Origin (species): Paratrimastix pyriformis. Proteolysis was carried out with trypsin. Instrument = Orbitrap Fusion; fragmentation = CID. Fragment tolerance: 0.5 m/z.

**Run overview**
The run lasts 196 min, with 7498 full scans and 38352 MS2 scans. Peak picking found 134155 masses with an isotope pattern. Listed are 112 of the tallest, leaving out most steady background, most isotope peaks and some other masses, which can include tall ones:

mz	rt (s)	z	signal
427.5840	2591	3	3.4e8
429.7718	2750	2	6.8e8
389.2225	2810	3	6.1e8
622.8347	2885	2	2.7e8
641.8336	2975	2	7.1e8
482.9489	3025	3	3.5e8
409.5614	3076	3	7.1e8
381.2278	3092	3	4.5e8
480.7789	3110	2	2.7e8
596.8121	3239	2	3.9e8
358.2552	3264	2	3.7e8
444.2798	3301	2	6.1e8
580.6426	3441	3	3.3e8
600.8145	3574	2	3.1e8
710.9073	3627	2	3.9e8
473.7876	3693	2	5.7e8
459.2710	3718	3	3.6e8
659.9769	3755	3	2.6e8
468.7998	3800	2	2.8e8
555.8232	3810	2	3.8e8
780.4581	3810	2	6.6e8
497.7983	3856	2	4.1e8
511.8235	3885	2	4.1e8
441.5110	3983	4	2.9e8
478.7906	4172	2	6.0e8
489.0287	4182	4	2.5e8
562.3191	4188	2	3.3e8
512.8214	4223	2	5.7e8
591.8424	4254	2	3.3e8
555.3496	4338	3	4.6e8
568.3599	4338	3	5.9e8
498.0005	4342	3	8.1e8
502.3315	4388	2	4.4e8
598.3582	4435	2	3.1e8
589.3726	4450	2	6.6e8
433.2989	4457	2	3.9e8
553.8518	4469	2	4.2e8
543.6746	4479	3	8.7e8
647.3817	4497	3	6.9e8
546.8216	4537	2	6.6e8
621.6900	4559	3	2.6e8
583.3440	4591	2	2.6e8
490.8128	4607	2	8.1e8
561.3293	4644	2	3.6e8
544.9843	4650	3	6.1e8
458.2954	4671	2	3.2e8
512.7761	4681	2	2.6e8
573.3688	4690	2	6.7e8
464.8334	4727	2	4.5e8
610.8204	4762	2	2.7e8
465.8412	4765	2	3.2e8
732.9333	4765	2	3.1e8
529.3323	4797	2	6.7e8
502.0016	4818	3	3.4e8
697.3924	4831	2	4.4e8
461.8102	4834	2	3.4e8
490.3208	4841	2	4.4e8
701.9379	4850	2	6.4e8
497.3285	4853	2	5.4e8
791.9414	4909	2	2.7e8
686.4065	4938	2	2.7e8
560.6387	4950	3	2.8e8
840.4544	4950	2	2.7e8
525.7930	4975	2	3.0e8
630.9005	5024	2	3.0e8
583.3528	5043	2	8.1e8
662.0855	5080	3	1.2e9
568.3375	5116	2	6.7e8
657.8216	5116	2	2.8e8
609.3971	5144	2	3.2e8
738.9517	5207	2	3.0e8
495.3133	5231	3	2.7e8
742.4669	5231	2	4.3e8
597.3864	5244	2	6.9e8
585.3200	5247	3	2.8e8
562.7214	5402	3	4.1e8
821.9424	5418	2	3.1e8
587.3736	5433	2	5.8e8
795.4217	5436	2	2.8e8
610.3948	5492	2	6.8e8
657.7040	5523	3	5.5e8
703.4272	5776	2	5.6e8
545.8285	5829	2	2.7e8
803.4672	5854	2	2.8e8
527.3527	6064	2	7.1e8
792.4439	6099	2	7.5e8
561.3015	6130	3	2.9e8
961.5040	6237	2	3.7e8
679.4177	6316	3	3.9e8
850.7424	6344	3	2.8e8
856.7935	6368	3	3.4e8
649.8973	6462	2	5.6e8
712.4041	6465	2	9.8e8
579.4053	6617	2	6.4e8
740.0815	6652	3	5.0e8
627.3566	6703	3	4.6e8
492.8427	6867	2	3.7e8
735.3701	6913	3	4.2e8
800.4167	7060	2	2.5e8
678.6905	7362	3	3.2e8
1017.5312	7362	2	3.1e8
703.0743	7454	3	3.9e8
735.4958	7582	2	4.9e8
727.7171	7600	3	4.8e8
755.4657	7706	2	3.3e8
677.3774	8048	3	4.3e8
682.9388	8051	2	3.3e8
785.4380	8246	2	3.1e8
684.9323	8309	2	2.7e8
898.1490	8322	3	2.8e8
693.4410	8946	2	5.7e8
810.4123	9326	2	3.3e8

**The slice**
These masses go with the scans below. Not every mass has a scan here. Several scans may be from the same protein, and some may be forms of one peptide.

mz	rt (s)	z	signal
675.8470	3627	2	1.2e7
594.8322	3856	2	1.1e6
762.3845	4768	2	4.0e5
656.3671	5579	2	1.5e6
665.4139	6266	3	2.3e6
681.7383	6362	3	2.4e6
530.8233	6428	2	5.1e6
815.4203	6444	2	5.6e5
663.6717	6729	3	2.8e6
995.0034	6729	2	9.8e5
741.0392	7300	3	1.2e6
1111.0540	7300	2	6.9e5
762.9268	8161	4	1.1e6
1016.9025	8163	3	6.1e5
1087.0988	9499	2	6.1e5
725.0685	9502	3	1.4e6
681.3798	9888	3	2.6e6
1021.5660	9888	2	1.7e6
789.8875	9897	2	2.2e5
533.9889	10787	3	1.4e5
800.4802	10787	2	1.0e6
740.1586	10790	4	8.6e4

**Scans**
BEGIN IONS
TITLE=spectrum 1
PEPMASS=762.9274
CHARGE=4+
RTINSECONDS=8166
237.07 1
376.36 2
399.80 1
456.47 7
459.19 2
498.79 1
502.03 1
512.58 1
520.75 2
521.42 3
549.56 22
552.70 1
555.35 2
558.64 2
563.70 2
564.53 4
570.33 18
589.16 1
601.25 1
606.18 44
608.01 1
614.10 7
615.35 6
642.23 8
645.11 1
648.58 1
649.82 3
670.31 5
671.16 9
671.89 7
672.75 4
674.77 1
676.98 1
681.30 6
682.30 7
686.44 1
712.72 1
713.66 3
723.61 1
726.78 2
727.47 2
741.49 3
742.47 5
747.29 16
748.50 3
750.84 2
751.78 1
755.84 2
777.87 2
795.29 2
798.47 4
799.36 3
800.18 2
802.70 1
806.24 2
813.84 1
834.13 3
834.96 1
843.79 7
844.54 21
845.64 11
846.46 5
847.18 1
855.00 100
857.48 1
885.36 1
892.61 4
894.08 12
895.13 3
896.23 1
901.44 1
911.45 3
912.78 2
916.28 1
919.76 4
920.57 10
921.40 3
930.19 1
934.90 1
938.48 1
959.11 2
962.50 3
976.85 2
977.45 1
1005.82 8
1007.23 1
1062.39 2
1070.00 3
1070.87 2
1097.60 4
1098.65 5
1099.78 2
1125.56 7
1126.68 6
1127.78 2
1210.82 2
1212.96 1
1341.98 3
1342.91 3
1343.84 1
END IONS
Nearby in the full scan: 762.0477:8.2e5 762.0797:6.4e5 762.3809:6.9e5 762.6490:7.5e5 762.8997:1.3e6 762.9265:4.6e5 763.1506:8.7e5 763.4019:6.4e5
Call: [TMT6plex]-ILVEGGLEGLMPGTISQQLQHNQK[TMT6plex]
P(correct): 0.90
Peak annotations: 376.36 (y1 +K[TMT6plex]), 806.24 (y12^2), 570.33 (y13^3 +P), 741.49 (b5), 798.47 (b6 +G), 1097.60 (b9 +LEG), 549.56 (b9^2), 606.18 (b10^2 +L)

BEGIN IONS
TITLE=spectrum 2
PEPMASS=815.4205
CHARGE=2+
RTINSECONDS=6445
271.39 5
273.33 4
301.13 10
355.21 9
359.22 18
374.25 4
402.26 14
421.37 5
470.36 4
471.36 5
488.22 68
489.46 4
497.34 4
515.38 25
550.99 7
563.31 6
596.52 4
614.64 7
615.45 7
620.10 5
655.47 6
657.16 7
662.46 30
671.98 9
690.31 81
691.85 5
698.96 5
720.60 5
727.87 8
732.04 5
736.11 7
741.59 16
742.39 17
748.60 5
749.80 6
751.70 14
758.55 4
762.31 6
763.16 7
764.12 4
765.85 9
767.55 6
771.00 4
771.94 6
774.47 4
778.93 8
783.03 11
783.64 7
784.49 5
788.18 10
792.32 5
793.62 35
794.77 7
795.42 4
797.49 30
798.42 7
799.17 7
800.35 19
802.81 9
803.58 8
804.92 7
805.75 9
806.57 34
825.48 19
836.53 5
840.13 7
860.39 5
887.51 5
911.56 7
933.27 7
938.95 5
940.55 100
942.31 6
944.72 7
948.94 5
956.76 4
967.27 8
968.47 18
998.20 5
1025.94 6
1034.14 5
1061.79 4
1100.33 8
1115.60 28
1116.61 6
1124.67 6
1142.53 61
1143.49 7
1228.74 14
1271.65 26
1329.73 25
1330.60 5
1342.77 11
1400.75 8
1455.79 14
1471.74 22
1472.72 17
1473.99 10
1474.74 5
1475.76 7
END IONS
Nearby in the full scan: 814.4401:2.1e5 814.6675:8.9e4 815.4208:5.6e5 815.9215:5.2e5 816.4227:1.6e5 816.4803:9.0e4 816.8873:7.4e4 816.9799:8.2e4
Call: [TMT6plex]-ATLFYDSDEALR
P(correct): 0.99
Peak annotations: 359.22 (y3 +ALR), 488.22 (y4 +E), 690.31 (y6 +SD), 968.47 (y8 +YD), 1115.60 (y9 +F), 1228.74 (y10 +L), 1329.73 (y11 +T), 301.13 (b1 +[TMT6plex]-A), 402.26 (b2 +T), 515.38 (b3 +L), 662.46 (b4 +F), 825.48 (b5 +Y), 940.55 (b6 +D), 1142.53 (b8 +SD), 1271.65 (b9 +E), 1342.77 (b10 +A), 1455.79 (b11 +L), 470.36 (y4-H2O), 471.36 (y4-NH3), 497.34 (b3-H2O), 1124.67 (b8-H2O), 273.33 (a1), 374.25 (a2), 797.49 (a5), 806.57 (p-H2O^2), 1116.61 (y9 13C), 1143.49 (b8 13C), 1330.60 (y11 13C)

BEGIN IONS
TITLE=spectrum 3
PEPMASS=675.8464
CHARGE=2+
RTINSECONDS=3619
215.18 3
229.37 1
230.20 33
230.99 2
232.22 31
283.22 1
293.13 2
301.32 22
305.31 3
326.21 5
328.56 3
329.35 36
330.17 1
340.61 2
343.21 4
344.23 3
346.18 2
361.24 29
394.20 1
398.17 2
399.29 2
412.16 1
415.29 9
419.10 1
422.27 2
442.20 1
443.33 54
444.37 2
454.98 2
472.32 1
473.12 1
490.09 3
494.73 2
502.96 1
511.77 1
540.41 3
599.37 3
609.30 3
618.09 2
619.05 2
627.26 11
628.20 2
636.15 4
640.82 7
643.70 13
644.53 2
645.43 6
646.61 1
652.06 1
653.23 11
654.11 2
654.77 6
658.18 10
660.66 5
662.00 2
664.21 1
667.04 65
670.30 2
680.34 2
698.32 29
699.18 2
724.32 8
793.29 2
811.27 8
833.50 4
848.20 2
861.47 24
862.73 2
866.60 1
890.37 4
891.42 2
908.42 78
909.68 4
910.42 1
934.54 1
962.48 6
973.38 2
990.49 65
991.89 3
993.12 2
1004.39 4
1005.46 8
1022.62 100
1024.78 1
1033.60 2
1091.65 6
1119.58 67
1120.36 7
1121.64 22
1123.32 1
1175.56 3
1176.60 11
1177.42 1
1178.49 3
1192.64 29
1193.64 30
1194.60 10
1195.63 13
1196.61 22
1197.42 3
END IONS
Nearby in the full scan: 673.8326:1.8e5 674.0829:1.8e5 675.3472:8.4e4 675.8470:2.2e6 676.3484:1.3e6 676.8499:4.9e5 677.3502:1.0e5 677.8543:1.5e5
Call: [TMT6plex]-VNPSAYEEGR
P(correct): 0.99
Peak annotations: 232.22 (y2 +GR), 361.24 (y3 +E), 653.23 (y5 +YE), 724.32 (y6 +A), 811.27 (y7 +S), 908.42 (y8 +P), 1022.62 (y9 +N), 329.35 (b1 +[TMT6plex]-V), 443.33 (b2 +N), 540.41 (b3 +P), 627.26 (b4 +S), 698.32 (b5 +A), 861.47 (b6 +Y), 990.49 (b7 +E), 1119.58 (b8 +E), 1176.60 (b9 +G), 215.18 (y2-NH3), 343.21 (y3-H2O), 890.37 (y8-H2O), 1004.39 (y9-H2O), 1005.46 (y9-NH3), 609.30 (b4-H2O), 680.34 (b5-H2O), 301.32 (a1), 415.29 (a2), 599.37 (a4), 833.50 (a6), 1091.65 (a8), 667.04 (p-H2O^2), 444.37 (b2 13C), 628.20 (b4 13C), 654.11 (y5 13C), 699.18 (b5 13C), 1177.42 (b9 13C)

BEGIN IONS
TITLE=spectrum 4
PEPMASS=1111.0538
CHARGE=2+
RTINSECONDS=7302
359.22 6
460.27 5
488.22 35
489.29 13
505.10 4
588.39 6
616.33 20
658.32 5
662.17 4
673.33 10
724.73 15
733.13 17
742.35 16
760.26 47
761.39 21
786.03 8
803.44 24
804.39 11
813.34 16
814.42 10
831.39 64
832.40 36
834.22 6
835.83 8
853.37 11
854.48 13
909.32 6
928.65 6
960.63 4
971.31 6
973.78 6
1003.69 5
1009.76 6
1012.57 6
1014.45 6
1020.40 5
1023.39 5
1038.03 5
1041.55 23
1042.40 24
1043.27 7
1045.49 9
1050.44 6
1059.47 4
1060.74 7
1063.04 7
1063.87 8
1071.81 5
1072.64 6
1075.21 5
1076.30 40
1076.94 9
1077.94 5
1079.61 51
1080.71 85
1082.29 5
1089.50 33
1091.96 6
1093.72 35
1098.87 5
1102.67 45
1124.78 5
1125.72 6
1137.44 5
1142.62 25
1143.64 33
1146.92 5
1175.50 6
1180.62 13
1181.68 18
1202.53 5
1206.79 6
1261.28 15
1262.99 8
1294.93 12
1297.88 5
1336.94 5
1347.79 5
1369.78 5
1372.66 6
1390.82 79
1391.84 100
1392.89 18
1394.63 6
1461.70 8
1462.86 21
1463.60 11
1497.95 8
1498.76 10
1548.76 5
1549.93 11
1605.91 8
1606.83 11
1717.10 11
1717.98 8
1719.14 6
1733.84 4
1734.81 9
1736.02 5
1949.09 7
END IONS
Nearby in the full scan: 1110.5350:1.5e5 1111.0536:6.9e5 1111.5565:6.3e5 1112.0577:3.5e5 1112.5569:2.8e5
Call: [TMT6plex]-EEQGSAPLTPEEFATMVR
P(correct): 0.99
Peak annotations: 853.37 (y7), 1079.61 (y9 +PE), 1180.62 (y10 +T), 1390.82 (y12 +PL), 1461.70 (y13 +A), 1548.76 (y14 +S), 1605.91 (y15 +G), 1733.84 (y16 +Q), 359.22 (b1 +[TMT6plex]-E), 488.22 (b2 +E), 616.33 (b3 +Q), 673.33 (b4 +G), 760.26 (b5 +S), 831.39 (b6 +A), 1041.55 (b8 +PL), 1142.62 (b9 +T), 1372.66 (y12-H2O), 742.35 (b5-H2O), 813.34 (b6-H2O), 1125.72 (b9-NH3), 460.27 (a2), 588.39 (a3), 803.44 (a6 or y15^2), 761.39 (b5 13C), 832.40 (b6 13C)

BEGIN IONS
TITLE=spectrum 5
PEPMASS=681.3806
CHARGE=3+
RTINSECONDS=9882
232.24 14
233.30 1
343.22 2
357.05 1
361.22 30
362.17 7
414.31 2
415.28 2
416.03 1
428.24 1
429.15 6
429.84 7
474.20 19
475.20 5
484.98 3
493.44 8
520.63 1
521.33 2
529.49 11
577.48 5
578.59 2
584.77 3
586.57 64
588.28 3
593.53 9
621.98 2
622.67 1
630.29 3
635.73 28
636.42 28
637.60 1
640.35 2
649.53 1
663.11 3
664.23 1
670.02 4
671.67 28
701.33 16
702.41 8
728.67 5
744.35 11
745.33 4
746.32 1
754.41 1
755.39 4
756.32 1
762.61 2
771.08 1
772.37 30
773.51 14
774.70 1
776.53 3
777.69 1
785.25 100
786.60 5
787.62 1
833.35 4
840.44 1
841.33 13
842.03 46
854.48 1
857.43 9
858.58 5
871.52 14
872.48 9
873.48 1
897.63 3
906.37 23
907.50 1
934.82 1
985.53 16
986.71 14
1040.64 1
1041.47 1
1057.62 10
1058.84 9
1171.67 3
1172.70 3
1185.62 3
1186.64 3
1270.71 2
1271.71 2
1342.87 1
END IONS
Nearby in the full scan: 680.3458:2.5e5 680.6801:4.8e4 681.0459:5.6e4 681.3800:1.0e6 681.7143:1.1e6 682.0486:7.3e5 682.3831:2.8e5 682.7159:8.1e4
Call: [TMT6plex]-LATDNIQWVANILEGR
P(correct): 0.99
Peak annotations: 232.24 (y2 +GR), 361.22 (y3 +E), 474.20 (y4 +L), 701.33 (y6 +NI), 772.37 (y7 +A), 871.52 (y8 +V), 1057.62 (y9 +W), 529.49 (y9^2), 1185.62 (y10 +Q), 593.53 (y10^2), 343.22 (b1 +[TMT6plex]-L), 630.29 (b4 +ATD), 744.35 (b5 +N), 857.43 (b6 +I), 985.53 (b7 +Q), 493.44 (b7^2), 1171.67 (b8 +W), 586.57 (b8^2), 1270.71 (b9 +V), 635.73 (b9^2), 671.67 (b10^2 +A), 785.25 (b12^2 +NI), 906.37 (b14^2 +LE), 577.48 (b8-H2O^2), 841.33 (b13^2 or y15-H2O^2), 362.17 (y3 13C), 475.20 (y4 13C), 702.41 (y6 13C), 745.33 (b5 13C), 773.51 (y7 13C), 858.58 (b6 13C), 872.48 (y8 13C), 1186.64 (y10 13C), 1271.71 (b9 13C)

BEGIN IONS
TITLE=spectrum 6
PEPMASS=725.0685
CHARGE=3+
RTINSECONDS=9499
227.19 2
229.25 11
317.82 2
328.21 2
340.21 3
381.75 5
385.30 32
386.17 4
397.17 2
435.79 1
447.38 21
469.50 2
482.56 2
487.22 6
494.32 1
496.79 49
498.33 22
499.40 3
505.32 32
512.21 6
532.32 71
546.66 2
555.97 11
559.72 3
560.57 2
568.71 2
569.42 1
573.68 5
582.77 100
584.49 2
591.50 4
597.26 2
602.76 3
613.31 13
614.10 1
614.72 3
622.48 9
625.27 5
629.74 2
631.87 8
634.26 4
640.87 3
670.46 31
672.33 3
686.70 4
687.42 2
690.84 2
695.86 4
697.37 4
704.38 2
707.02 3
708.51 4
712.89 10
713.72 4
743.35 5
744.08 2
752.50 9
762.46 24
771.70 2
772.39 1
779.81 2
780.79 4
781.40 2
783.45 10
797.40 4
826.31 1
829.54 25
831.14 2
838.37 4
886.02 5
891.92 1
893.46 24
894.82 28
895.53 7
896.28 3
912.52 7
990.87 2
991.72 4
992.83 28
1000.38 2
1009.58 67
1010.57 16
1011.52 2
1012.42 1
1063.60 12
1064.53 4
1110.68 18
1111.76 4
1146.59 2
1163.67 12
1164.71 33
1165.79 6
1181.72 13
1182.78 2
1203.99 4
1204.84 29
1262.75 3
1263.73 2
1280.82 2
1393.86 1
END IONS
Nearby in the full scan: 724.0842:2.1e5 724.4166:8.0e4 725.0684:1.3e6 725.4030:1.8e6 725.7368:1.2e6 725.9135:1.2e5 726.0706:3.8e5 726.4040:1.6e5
Call: [TMT6plex]-GSLFQMVATPELGDLPLR
P(correct): 0.99
Peak annotations: 385.30 (y3 +PLR), 498.33 (y4 +L), 613.31 (y5 +D), 670.46 (y6 +G), 783.45 (y7 +L), 912.52 (y8 +E), 1009.58 (y9 +P), 505.32 (y9^2), 1110.68 (y10 +T), 555.97 (y10^2), 1181.72 (y11 +A), 591.50 (y11^2), 640.87 (y12^2 +V), 487.22 (b3 +[TMT6plex]-GSL), 634.26 (b4 +F), 762.46 (b5 +Q), 893.46 (b6 +M), 447.38 (b6^2), 1063.60 (b8 +VA), 532.32 (b8^2), 1164.71 (b9 +T), 582.77 (b9^2), 695.86 (b11^2 +PE), 752.50 (b12^2 +L), 838.37 (b14^2 +GD), 894.82 (b15^2 +L), 1163.67 (y11-H2O), 1262.75 (y12-H2O), 697.37 (y13-H2O^2), 622.48 (b10-H2O^2), 829.54 (b14-H2O^2), 886.02 (b15-H2O^2), 386.17 (y3 13C), 499.40 (y4 13C), 1010.57 (y9 13C), 1064.53 (b8 13C), 1111.76 (y10 13C), 1165.79 (b9 13C), 1182.78 (y11 13C), 1263.73 (y12-H2O 13C)

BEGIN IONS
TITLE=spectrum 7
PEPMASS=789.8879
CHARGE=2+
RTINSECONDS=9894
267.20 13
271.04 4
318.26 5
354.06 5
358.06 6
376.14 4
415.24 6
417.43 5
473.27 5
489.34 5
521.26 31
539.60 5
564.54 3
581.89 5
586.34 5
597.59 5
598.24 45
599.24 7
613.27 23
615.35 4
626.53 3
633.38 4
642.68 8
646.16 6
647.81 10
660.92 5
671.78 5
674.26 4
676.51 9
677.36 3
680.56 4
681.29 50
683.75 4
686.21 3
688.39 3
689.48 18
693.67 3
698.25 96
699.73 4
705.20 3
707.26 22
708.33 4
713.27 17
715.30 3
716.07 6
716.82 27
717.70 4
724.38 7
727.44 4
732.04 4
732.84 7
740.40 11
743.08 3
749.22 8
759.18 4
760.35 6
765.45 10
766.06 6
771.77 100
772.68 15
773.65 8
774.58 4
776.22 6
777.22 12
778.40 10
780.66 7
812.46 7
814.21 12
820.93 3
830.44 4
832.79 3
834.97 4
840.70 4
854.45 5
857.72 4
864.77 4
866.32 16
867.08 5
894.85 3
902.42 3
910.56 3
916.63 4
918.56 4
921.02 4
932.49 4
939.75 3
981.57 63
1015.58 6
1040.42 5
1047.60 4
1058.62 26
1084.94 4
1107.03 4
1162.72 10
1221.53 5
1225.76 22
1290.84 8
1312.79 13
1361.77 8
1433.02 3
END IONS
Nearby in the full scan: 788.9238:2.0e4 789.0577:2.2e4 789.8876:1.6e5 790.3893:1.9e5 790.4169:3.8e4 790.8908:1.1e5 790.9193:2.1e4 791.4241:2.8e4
Call: [TMT6plex]-QYPFTDPFSTF
P(correct): 0.99
Peak annotations: 267.20 (y2 +TF), 354.06 (y3 +S), 598.24 (y5 +PF), 713.27 (y6 +D), 814.21 (y7 +T), 1058.62 (y9 +PF), 1221.53 (y10 +Y), 521.26 (b2 +[TMT6plex]-QY), 765.45 (b4 +PF), 866.32 (b5 +T), 981.57 (b6 +D), 1225.76 (b8 +PF), 1312.79 (b9 +S), 1040.42 (y9-H2O), 599.24 (y5 13C)

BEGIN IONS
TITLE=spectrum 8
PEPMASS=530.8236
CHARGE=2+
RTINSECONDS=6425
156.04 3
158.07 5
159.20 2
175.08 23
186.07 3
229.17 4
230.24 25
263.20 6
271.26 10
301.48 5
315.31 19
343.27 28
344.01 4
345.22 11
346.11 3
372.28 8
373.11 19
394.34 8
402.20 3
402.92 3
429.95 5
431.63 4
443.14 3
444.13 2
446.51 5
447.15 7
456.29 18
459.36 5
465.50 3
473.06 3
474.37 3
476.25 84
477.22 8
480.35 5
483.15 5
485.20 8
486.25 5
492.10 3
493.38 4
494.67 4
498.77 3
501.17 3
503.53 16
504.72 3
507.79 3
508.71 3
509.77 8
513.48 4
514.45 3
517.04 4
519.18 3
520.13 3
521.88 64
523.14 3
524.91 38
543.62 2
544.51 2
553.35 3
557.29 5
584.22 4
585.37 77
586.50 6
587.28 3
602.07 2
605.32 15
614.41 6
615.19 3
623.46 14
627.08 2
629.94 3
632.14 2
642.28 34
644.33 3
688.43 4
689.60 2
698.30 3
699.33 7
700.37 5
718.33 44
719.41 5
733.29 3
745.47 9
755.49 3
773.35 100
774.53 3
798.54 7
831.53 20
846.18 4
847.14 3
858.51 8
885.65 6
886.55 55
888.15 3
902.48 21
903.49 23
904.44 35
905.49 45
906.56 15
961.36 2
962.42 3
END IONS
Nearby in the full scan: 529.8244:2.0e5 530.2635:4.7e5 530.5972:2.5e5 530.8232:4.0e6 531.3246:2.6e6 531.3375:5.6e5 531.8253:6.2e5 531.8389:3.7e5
Call: [TMT6plex]-LLEGMLR
P(correct): 0.95
Peak annotations: 175.08 (y1 +R), 476.25 (y4 +GML), 605.32 (y5 +E), 718.33 (y6 +L), 343.27 (b1 +[TMT6plex]-L), 456.29 (b2 +L), 585.37 (b3 +E), 642.28 (b4 +G), 773.35 (b5 +M), 886.55 (b6 +L), 158.07 (y1-NH3), 402.20 (y3-NH3), 755.49 (b5-H2O), 315.31 (a1), 557.29 (a3), 858.51 (a6), 521.88 (p-H2O^2), 477.22 (y4 13C), 586.50 (b3 13C), 719.41 (y6 13C), 774.53 (b5 13C)

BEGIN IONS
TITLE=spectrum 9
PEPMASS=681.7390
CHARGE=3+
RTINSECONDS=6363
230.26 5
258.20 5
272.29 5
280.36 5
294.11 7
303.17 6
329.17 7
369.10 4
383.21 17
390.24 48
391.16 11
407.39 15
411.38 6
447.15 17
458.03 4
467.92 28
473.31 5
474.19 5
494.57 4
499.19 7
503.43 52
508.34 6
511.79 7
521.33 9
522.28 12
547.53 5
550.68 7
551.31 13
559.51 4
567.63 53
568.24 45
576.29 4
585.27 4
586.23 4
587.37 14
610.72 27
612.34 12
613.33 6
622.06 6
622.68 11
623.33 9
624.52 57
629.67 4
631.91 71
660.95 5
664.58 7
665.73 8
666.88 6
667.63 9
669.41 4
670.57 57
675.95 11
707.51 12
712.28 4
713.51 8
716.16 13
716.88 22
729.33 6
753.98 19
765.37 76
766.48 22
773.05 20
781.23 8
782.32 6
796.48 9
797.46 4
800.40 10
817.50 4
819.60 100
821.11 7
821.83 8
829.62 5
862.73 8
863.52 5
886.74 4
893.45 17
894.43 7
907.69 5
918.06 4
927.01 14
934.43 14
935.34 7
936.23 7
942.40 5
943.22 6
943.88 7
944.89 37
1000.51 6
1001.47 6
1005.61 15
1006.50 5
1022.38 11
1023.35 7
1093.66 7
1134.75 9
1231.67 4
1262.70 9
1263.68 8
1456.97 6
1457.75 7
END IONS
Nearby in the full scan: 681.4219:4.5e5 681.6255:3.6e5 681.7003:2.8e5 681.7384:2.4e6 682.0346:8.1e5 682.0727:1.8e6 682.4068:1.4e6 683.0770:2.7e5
Call: [TMT6plex]-K[TMT6plex]PETEGFIAIINPR
P(correct): 0.99
Peak annotations: 272.29 (y2 +PR), 499.19 (y4 +IN), 612.34 (y5 +I), 796.48 (y7 +IA), 1000.51 (y9 +GF), 1456.97 (y13), 587.37 (b1 +[TMT6plex]-K[TMT6plex]), 407.39 (b3^2 +PE), 522.28 (b5^2 +TE), 551.31 (b6^2 +G), 624.52 (b7^2 +F), 716.88 (b9^2 +IA), 773.05 (b10^2 +I), 829.62 (b11^2 +I), 707.51 (b9-H2O^2), 559.51 (a1), 675.95 (p-H2O^3), 797.46 (y7 13C)

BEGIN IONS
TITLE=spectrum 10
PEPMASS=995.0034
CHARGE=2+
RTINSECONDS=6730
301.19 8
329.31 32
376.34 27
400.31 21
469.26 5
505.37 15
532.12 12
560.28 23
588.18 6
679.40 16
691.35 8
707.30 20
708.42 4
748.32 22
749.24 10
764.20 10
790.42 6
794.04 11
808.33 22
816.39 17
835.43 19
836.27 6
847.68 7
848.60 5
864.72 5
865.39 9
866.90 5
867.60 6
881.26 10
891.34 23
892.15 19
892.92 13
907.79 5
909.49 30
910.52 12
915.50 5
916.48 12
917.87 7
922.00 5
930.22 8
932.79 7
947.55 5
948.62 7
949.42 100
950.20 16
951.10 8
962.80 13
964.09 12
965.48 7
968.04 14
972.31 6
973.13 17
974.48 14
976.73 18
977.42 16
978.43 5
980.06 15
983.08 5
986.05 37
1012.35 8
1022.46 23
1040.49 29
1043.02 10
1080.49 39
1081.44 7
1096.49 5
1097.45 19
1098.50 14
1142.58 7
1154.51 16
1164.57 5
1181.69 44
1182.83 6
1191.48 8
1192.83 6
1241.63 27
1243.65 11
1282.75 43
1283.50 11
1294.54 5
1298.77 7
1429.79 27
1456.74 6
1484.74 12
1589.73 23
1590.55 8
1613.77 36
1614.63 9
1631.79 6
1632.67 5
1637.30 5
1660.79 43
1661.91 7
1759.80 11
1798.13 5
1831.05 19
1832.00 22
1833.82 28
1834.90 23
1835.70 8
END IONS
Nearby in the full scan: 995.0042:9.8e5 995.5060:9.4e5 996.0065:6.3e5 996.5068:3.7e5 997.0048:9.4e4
Call: [TMT6plex]-VAC[Carbamidomethyl]FTTMGGSGWEK[TMT6plex]
P(correct): 0.99
Peak annotations: 376.34 (y1 +K[TMT6plex]), 505.37 (y2 +E), 691.35 (y3 +W), 748.32 (y4 +G), 835.43 (y5 +S), 949.42 (y7 +GG), 1080.49 (y8 +M), 1181.69 (y9 +T), 1282.75 (y10 +T), 1429.79 (y11 +F), 1589.73 (y12 +C[Carbamidomethyl]), 1660.79 (y13 +A), 329.31 (b1 +[TMT6plex]-V), 400.31 (b2 +A), 560.28 (b3 +C[Carbamidomethyl]), 707.30 (b4 +F), 808.33 (b5 +T), 909.49 (b6 +T), 1040.49 (b7 +M), 1097.45 (b8 +G), 1154.51 (b9 +G), 1241.63 (b10 +S), 1298.77 (b11 +G), 1484.74 (b12 +W), 1613.77 (b13 +E), 1164.57 (y9-NH3), 790.42 (b5-H2O), 1022.46 (b7-H2O), 301.19 (a1), 679.40 (a4), 1456.74 (a12), 986.05 (p-H2O^2), 708.42 (b4 13C), 749.24 (y4 13C), 836.27 (y5 13C), 910.52 (b6 13C), 1081.44 (y8 13C), 1098.50 (b8 13C), 1182.83 (y9 13C), 1590.55 (y12 13C), 1614.63 (b13 13C), 1661.91 (y13 13C)

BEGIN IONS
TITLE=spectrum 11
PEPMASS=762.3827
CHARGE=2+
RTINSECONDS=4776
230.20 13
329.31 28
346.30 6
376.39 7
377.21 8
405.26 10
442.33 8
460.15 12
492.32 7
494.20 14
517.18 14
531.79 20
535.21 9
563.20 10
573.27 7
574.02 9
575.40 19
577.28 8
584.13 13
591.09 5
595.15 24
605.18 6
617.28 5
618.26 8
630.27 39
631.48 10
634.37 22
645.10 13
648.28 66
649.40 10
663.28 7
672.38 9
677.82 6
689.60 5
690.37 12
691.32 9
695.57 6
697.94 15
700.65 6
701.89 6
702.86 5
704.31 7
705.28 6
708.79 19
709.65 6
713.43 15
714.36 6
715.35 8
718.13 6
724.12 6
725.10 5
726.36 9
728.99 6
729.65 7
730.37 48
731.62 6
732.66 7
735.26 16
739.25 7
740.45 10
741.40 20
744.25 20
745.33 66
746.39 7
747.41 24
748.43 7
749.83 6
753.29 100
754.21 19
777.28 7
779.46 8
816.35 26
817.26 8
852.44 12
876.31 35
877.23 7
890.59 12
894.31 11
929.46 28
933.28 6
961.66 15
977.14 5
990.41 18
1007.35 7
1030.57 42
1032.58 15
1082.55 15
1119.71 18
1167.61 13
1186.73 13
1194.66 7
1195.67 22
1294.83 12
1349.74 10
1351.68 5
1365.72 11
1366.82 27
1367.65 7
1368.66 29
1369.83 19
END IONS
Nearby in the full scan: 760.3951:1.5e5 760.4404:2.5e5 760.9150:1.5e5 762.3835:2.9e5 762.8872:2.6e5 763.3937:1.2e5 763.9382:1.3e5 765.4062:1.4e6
Call: [Acetyl]-SNIHTIADLGGGGGGR
P(correct): 0.99
Peak annotations: 346.30 (y4), 460.15 (y6 +GG), 517.18 (y7 +G), 630.27 (y8 +L), 745.33 (y9 +D), 816.35 (y10 +A), 929.46 (y11 +I), 1030.57 (y12 +T), 1167.61 (y13 +H), 697.94 (y15^2 +NI), 494.20 (b4), 595.15 (b5 +T), 779.46 (b7 +IA), 894.31 (b8 +D), 1007.35 (b9 +L), 618.26 (b13^2), 1349.74 (b15 +GG), 577.28 (b5-H2O), 690.37 (b6-H2O), 876.31 (b8-H2O), 990.41 (b9-NH3), 753.29 (p-H2O^2), 746.39 (y9 13C), 817.26 (y10 13C), 877.23 (b8-H2O 13C)

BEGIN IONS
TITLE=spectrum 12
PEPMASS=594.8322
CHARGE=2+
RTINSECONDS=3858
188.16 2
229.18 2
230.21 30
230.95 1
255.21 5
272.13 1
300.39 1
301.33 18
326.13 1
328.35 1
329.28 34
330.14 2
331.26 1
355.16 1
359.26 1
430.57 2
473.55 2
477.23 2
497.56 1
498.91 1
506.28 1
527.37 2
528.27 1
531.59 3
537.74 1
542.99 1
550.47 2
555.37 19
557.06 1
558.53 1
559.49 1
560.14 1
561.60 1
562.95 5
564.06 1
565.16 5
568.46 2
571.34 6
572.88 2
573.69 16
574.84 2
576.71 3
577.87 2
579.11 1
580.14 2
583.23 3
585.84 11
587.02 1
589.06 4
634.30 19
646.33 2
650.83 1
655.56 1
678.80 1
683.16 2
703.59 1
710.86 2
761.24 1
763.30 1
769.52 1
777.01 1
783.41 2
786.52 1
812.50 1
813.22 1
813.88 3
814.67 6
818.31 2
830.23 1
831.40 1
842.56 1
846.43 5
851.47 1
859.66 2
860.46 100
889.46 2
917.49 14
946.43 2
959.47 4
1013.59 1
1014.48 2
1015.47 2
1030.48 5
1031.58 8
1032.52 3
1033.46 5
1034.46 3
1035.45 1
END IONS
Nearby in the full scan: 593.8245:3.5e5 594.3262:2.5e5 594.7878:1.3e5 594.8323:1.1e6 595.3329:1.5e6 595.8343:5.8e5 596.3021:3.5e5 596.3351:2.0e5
Call: [TMT6plex]-VPEAGYAPR
P(correct): 0.98
Peak annotations: 634.30 (y6), 860.46 (y8 +PE), 329.28 (b1 +[TMT6plex]-V), 555.37 (b3 +PE), 846.43 (b6 +AGY), 917.49 (b7 +A), 1014.48 (b8 +P), 255.21 (y2-NH3), 301.33 (a1), 585.84 (p-H2O^2)

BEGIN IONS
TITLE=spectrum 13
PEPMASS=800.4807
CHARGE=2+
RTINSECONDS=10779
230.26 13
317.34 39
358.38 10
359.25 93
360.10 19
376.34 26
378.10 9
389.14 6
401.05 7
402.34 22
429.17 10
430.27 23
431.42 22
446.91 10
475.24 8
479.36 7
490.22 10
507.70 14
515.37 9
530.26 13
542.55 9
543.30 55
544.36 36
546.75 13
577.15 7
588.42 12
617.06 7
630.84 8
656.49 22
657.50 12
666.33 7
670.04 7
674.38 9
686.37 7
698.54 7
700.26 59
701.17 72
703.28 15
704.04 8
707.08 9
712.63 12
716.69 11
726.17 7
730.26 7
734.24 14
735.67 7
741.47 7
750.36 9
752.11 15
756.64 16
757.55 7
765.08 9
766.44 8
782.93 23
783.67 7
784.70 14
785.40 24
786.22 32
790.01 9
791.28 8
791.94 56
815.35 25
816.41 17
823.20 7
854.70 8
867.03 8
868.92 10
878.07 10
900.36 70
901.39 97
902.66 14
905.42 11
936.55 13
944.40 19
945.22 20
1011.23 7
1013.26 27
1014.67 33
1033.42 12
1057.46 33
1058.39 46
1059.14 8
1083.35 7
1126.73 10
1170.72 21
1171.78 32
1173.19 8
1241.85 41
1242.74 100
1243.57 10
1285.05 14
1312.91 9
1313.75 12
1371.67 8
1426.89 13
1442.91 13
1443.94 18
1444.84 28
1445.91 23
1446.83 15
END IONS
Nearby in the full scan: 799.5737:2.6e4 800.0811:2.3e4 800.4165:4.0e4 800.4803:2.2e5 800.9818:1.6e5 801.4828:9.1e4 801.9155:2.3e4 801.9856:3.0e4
Call: [TMT6plex]-SLLLEDIIDALR
P(correct): 0.99
Peak annotations: 359.25 (y3 +ALR), 700.26 (y6 +IID), 815.35 (y7 +D), 944.40 (y8 +E), 1057.46 (y9 +L), 1170.72 (y10 +L), 317.34 (b1 +[TMT6plex]-S), 430.27 (b2 +L), 543.30 (b3 +L), 656.49 (b4 +L), 785.40 (b5 +E), 900.36 (b6 +D), 1126.73 (b8 +II), 1241.85 (b9 +D), 402.34 (a2), 515.37 (a3), 791.28 (p-H2O^2), 360.10 (y3 13C), 657.50 (b4 13C)

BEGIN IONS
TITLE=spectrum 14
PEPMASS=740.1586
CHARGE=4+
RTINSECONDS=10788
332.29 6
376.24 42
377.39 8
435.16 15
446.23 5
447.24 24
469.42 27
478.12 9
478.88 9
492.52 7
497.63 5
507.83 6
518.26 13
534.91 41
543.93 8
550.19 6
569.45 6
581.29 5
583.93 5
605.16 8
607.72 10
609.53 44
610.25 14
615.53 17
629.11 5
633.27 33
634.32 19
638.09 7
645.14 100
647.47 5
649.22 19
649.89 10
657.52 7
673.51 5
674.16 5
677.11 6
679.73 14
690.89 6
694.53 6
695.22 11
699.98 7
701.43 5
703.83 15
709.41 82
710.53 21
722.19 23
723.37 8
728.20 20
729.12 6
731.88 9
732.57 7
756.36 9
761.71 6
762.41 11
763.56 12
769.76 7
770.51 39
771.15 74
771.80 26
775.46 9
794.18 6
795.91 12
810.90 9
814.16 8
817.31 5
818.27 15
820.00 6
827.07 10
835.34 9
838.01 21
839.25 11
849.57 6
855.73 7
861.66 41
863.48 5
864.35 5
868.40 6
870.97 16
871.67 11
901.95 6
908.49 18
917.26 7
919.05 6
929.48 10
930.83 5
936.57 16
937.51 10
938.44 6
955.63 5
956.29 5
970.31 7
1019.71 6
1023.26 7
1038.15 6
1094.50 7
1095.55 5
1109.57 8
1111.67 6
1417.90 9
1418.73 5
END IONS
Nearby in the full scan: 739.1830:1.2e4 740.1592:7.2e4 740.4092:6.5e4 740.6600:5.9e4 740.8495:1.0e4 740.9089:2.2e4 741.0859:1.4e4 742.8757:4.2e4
Call: [TMT6plex]-ILISVLSMMAEPNVESPANVDAAK[TMT6plex]
P(correct): 0.99
Peak annotations: 376.24 (y1 +K[TMT6plex]), 447.24 (y2 +A), 518.26 (y3 +A), 633.27 (y4 +D), 732.57 (y5 +V), 722.19 (y12^2), 771.15 (y13^2 +P), 835.34 (y14^2 +E), 870.97 (y15^2 +A), 936.57 (y16^2 +M), 569.45 (b3 +[TMT6plex]-ILI), 868.40 (b6 +SVL), 955.63 (b7 +S), 609.53 (b9^2 +MM), 645.14 (b10^2 +A), 1417.90 (b11 +E), 709.41 (b11^2), 929.48 (b15^2), 377.39 (y1 13C), 1418.73 (b11 13C)

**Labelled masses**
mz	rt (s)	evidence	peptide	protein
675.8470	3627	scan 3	[TMT6plex]-VNPSAYEEGR	TatD-related DNase (A0ABQ8UGM0)
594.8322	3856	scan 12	[TMT6plex]-VPEAGYAPR	Cation channel sperm-associated protein subunit gamma (A0ABQ8UQN5)
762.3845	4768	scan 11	[Acetyl]-SNIHTIADLGGGGGGR	TatD-related DNase (A0ABQ8UGM0)
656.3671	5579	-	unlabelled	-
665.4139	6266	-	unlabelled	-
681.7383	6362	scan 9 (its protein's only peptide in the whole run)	[TMT6plex]-K[TMT6plex]PETEGFIAIINPR	Protein Abitram (A0ABQ8UCT8) (rests on one peptide)
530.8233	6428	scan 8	[TMT6plex]-LLEGMLR	CAMK protein kinase (A0ABQ8UIU9)
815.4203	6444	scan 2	[TMT6plex]-ATLFYDSDEALR	Cation channel sperm-associated protein subunit gamma (A0ABQ8UQN5)
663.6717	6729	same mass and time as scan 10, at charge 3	[TMT6plex]-VAC[Carbamidomethyl]FTTMGGSGWEK[TMT6plex]	TatD-related DNase (A0ABQ8UGM0)
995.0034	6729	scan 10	[TMT6plex]-VAC[Carbamidomethyl]FTTMGGSGWEK[TMT6plex]	TatD-related DNase (A0ABQ8UGM0)
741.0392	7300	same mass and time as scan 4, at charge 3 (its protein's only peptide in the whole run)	[TMT6plex]-EEQGSAPLTPEEFATMVR	Phosphoinositide phospholipase C (A0ABQ8UP53) (rests on one peptide)
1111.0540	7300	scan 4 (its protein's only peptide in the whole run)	[TMT6plex]-EEQGSAPLTPEEFATMVR	Phosphoinositide phospholipase C (A0ABQ8UP53) (rests on one peptide)
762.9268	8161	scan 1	[TMT6plex]-ILVEGGLEGLMPGTISQQLQHNQK[TMT6plex]	Scavenger mRNA decapping enzyme (A0ABQ8UPB1)
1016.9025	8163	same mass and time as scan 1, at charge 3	[TMT6plex]-ILVEGGLEGLMPGTISQQLQHNQK[TMT6plex]	Scavenger mRNA decapping enzyme (A0ABQ8UPB1)
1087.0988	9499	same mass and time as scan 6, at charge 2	[TMT6plex]-GSLFQMVATPELGDLPLR	CAMK protein kinase (A0ABQ8UIU9)
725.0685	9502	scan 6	[TMT6plex]-GSLFQMVATPELGDLPLR	CAMK protein kinase (A0ABQ8UIU9)
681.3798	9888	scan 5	[TMT6plex]-LATDNIQWVANILEGR	Scavenger mRNA decapping enzyme (A0ABQ8UPB1)
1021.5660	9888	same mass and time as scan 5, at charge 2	[TMT6plex]-LATDNIQWVANILEGR	Scavenger mRNA decapping enzyme (A0ABQ8UPB1)
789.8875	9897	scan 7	[TMT6plex]-QYPFTDPFSTF	CAMK protein kinase (A0ABQ8UIU9)
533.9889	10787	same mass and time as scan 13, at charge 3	[TMT6plex]-SLLLEDIIDALR	Scavenger mRNA decapping enzyme (A0ABQ8UPB1)
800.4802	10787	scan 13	[TMT6plex]-SLLLEDIIDALR	Scavenger mRNA decapping enzyme (A0ABQ8UPB1)
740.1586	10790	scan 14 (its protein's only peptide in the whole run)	[TMT6plex]-ILISVLSMMAEPNVESPANVDAAK[TMT6plex]	Ubiquitin-conjugating enzyme E2 G2 (A0ABQ8UTW6) (rests on one peptide)

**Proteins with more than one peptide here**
- Scans 1, 5 and 13: 3 peptides of Scavenger mRNA decapping enzyme (PAPYR_3683, A0ABQ8UPB1). These scans cover residues 77-100, 158-173 and 283-294 of its 330 residues.
- Scans 2 and 12: 2 peptides of Cation channel sperm-associated protein subunit gamma (PAPYR_3365, A0ABQ8UQN5). These scans cover residues 204-212 and 611-622 of its 1188 residues.
- Scans 3, 10 and 11: 3 peptides of TatD-related DNase (PAPYR_7304, A0ABQ8UGM0). These scans cover residues 2-17, 39-48 and 444-457 of its 1110 residues.
- Scans 6, 7 and 8: 3 peptides of CAMK protein kinase (PAPYR_6893, A0ABQ8UIU9). These scans cover residues 1395-1412, 1507-1517 and 1546-1552 of its 1679 residues.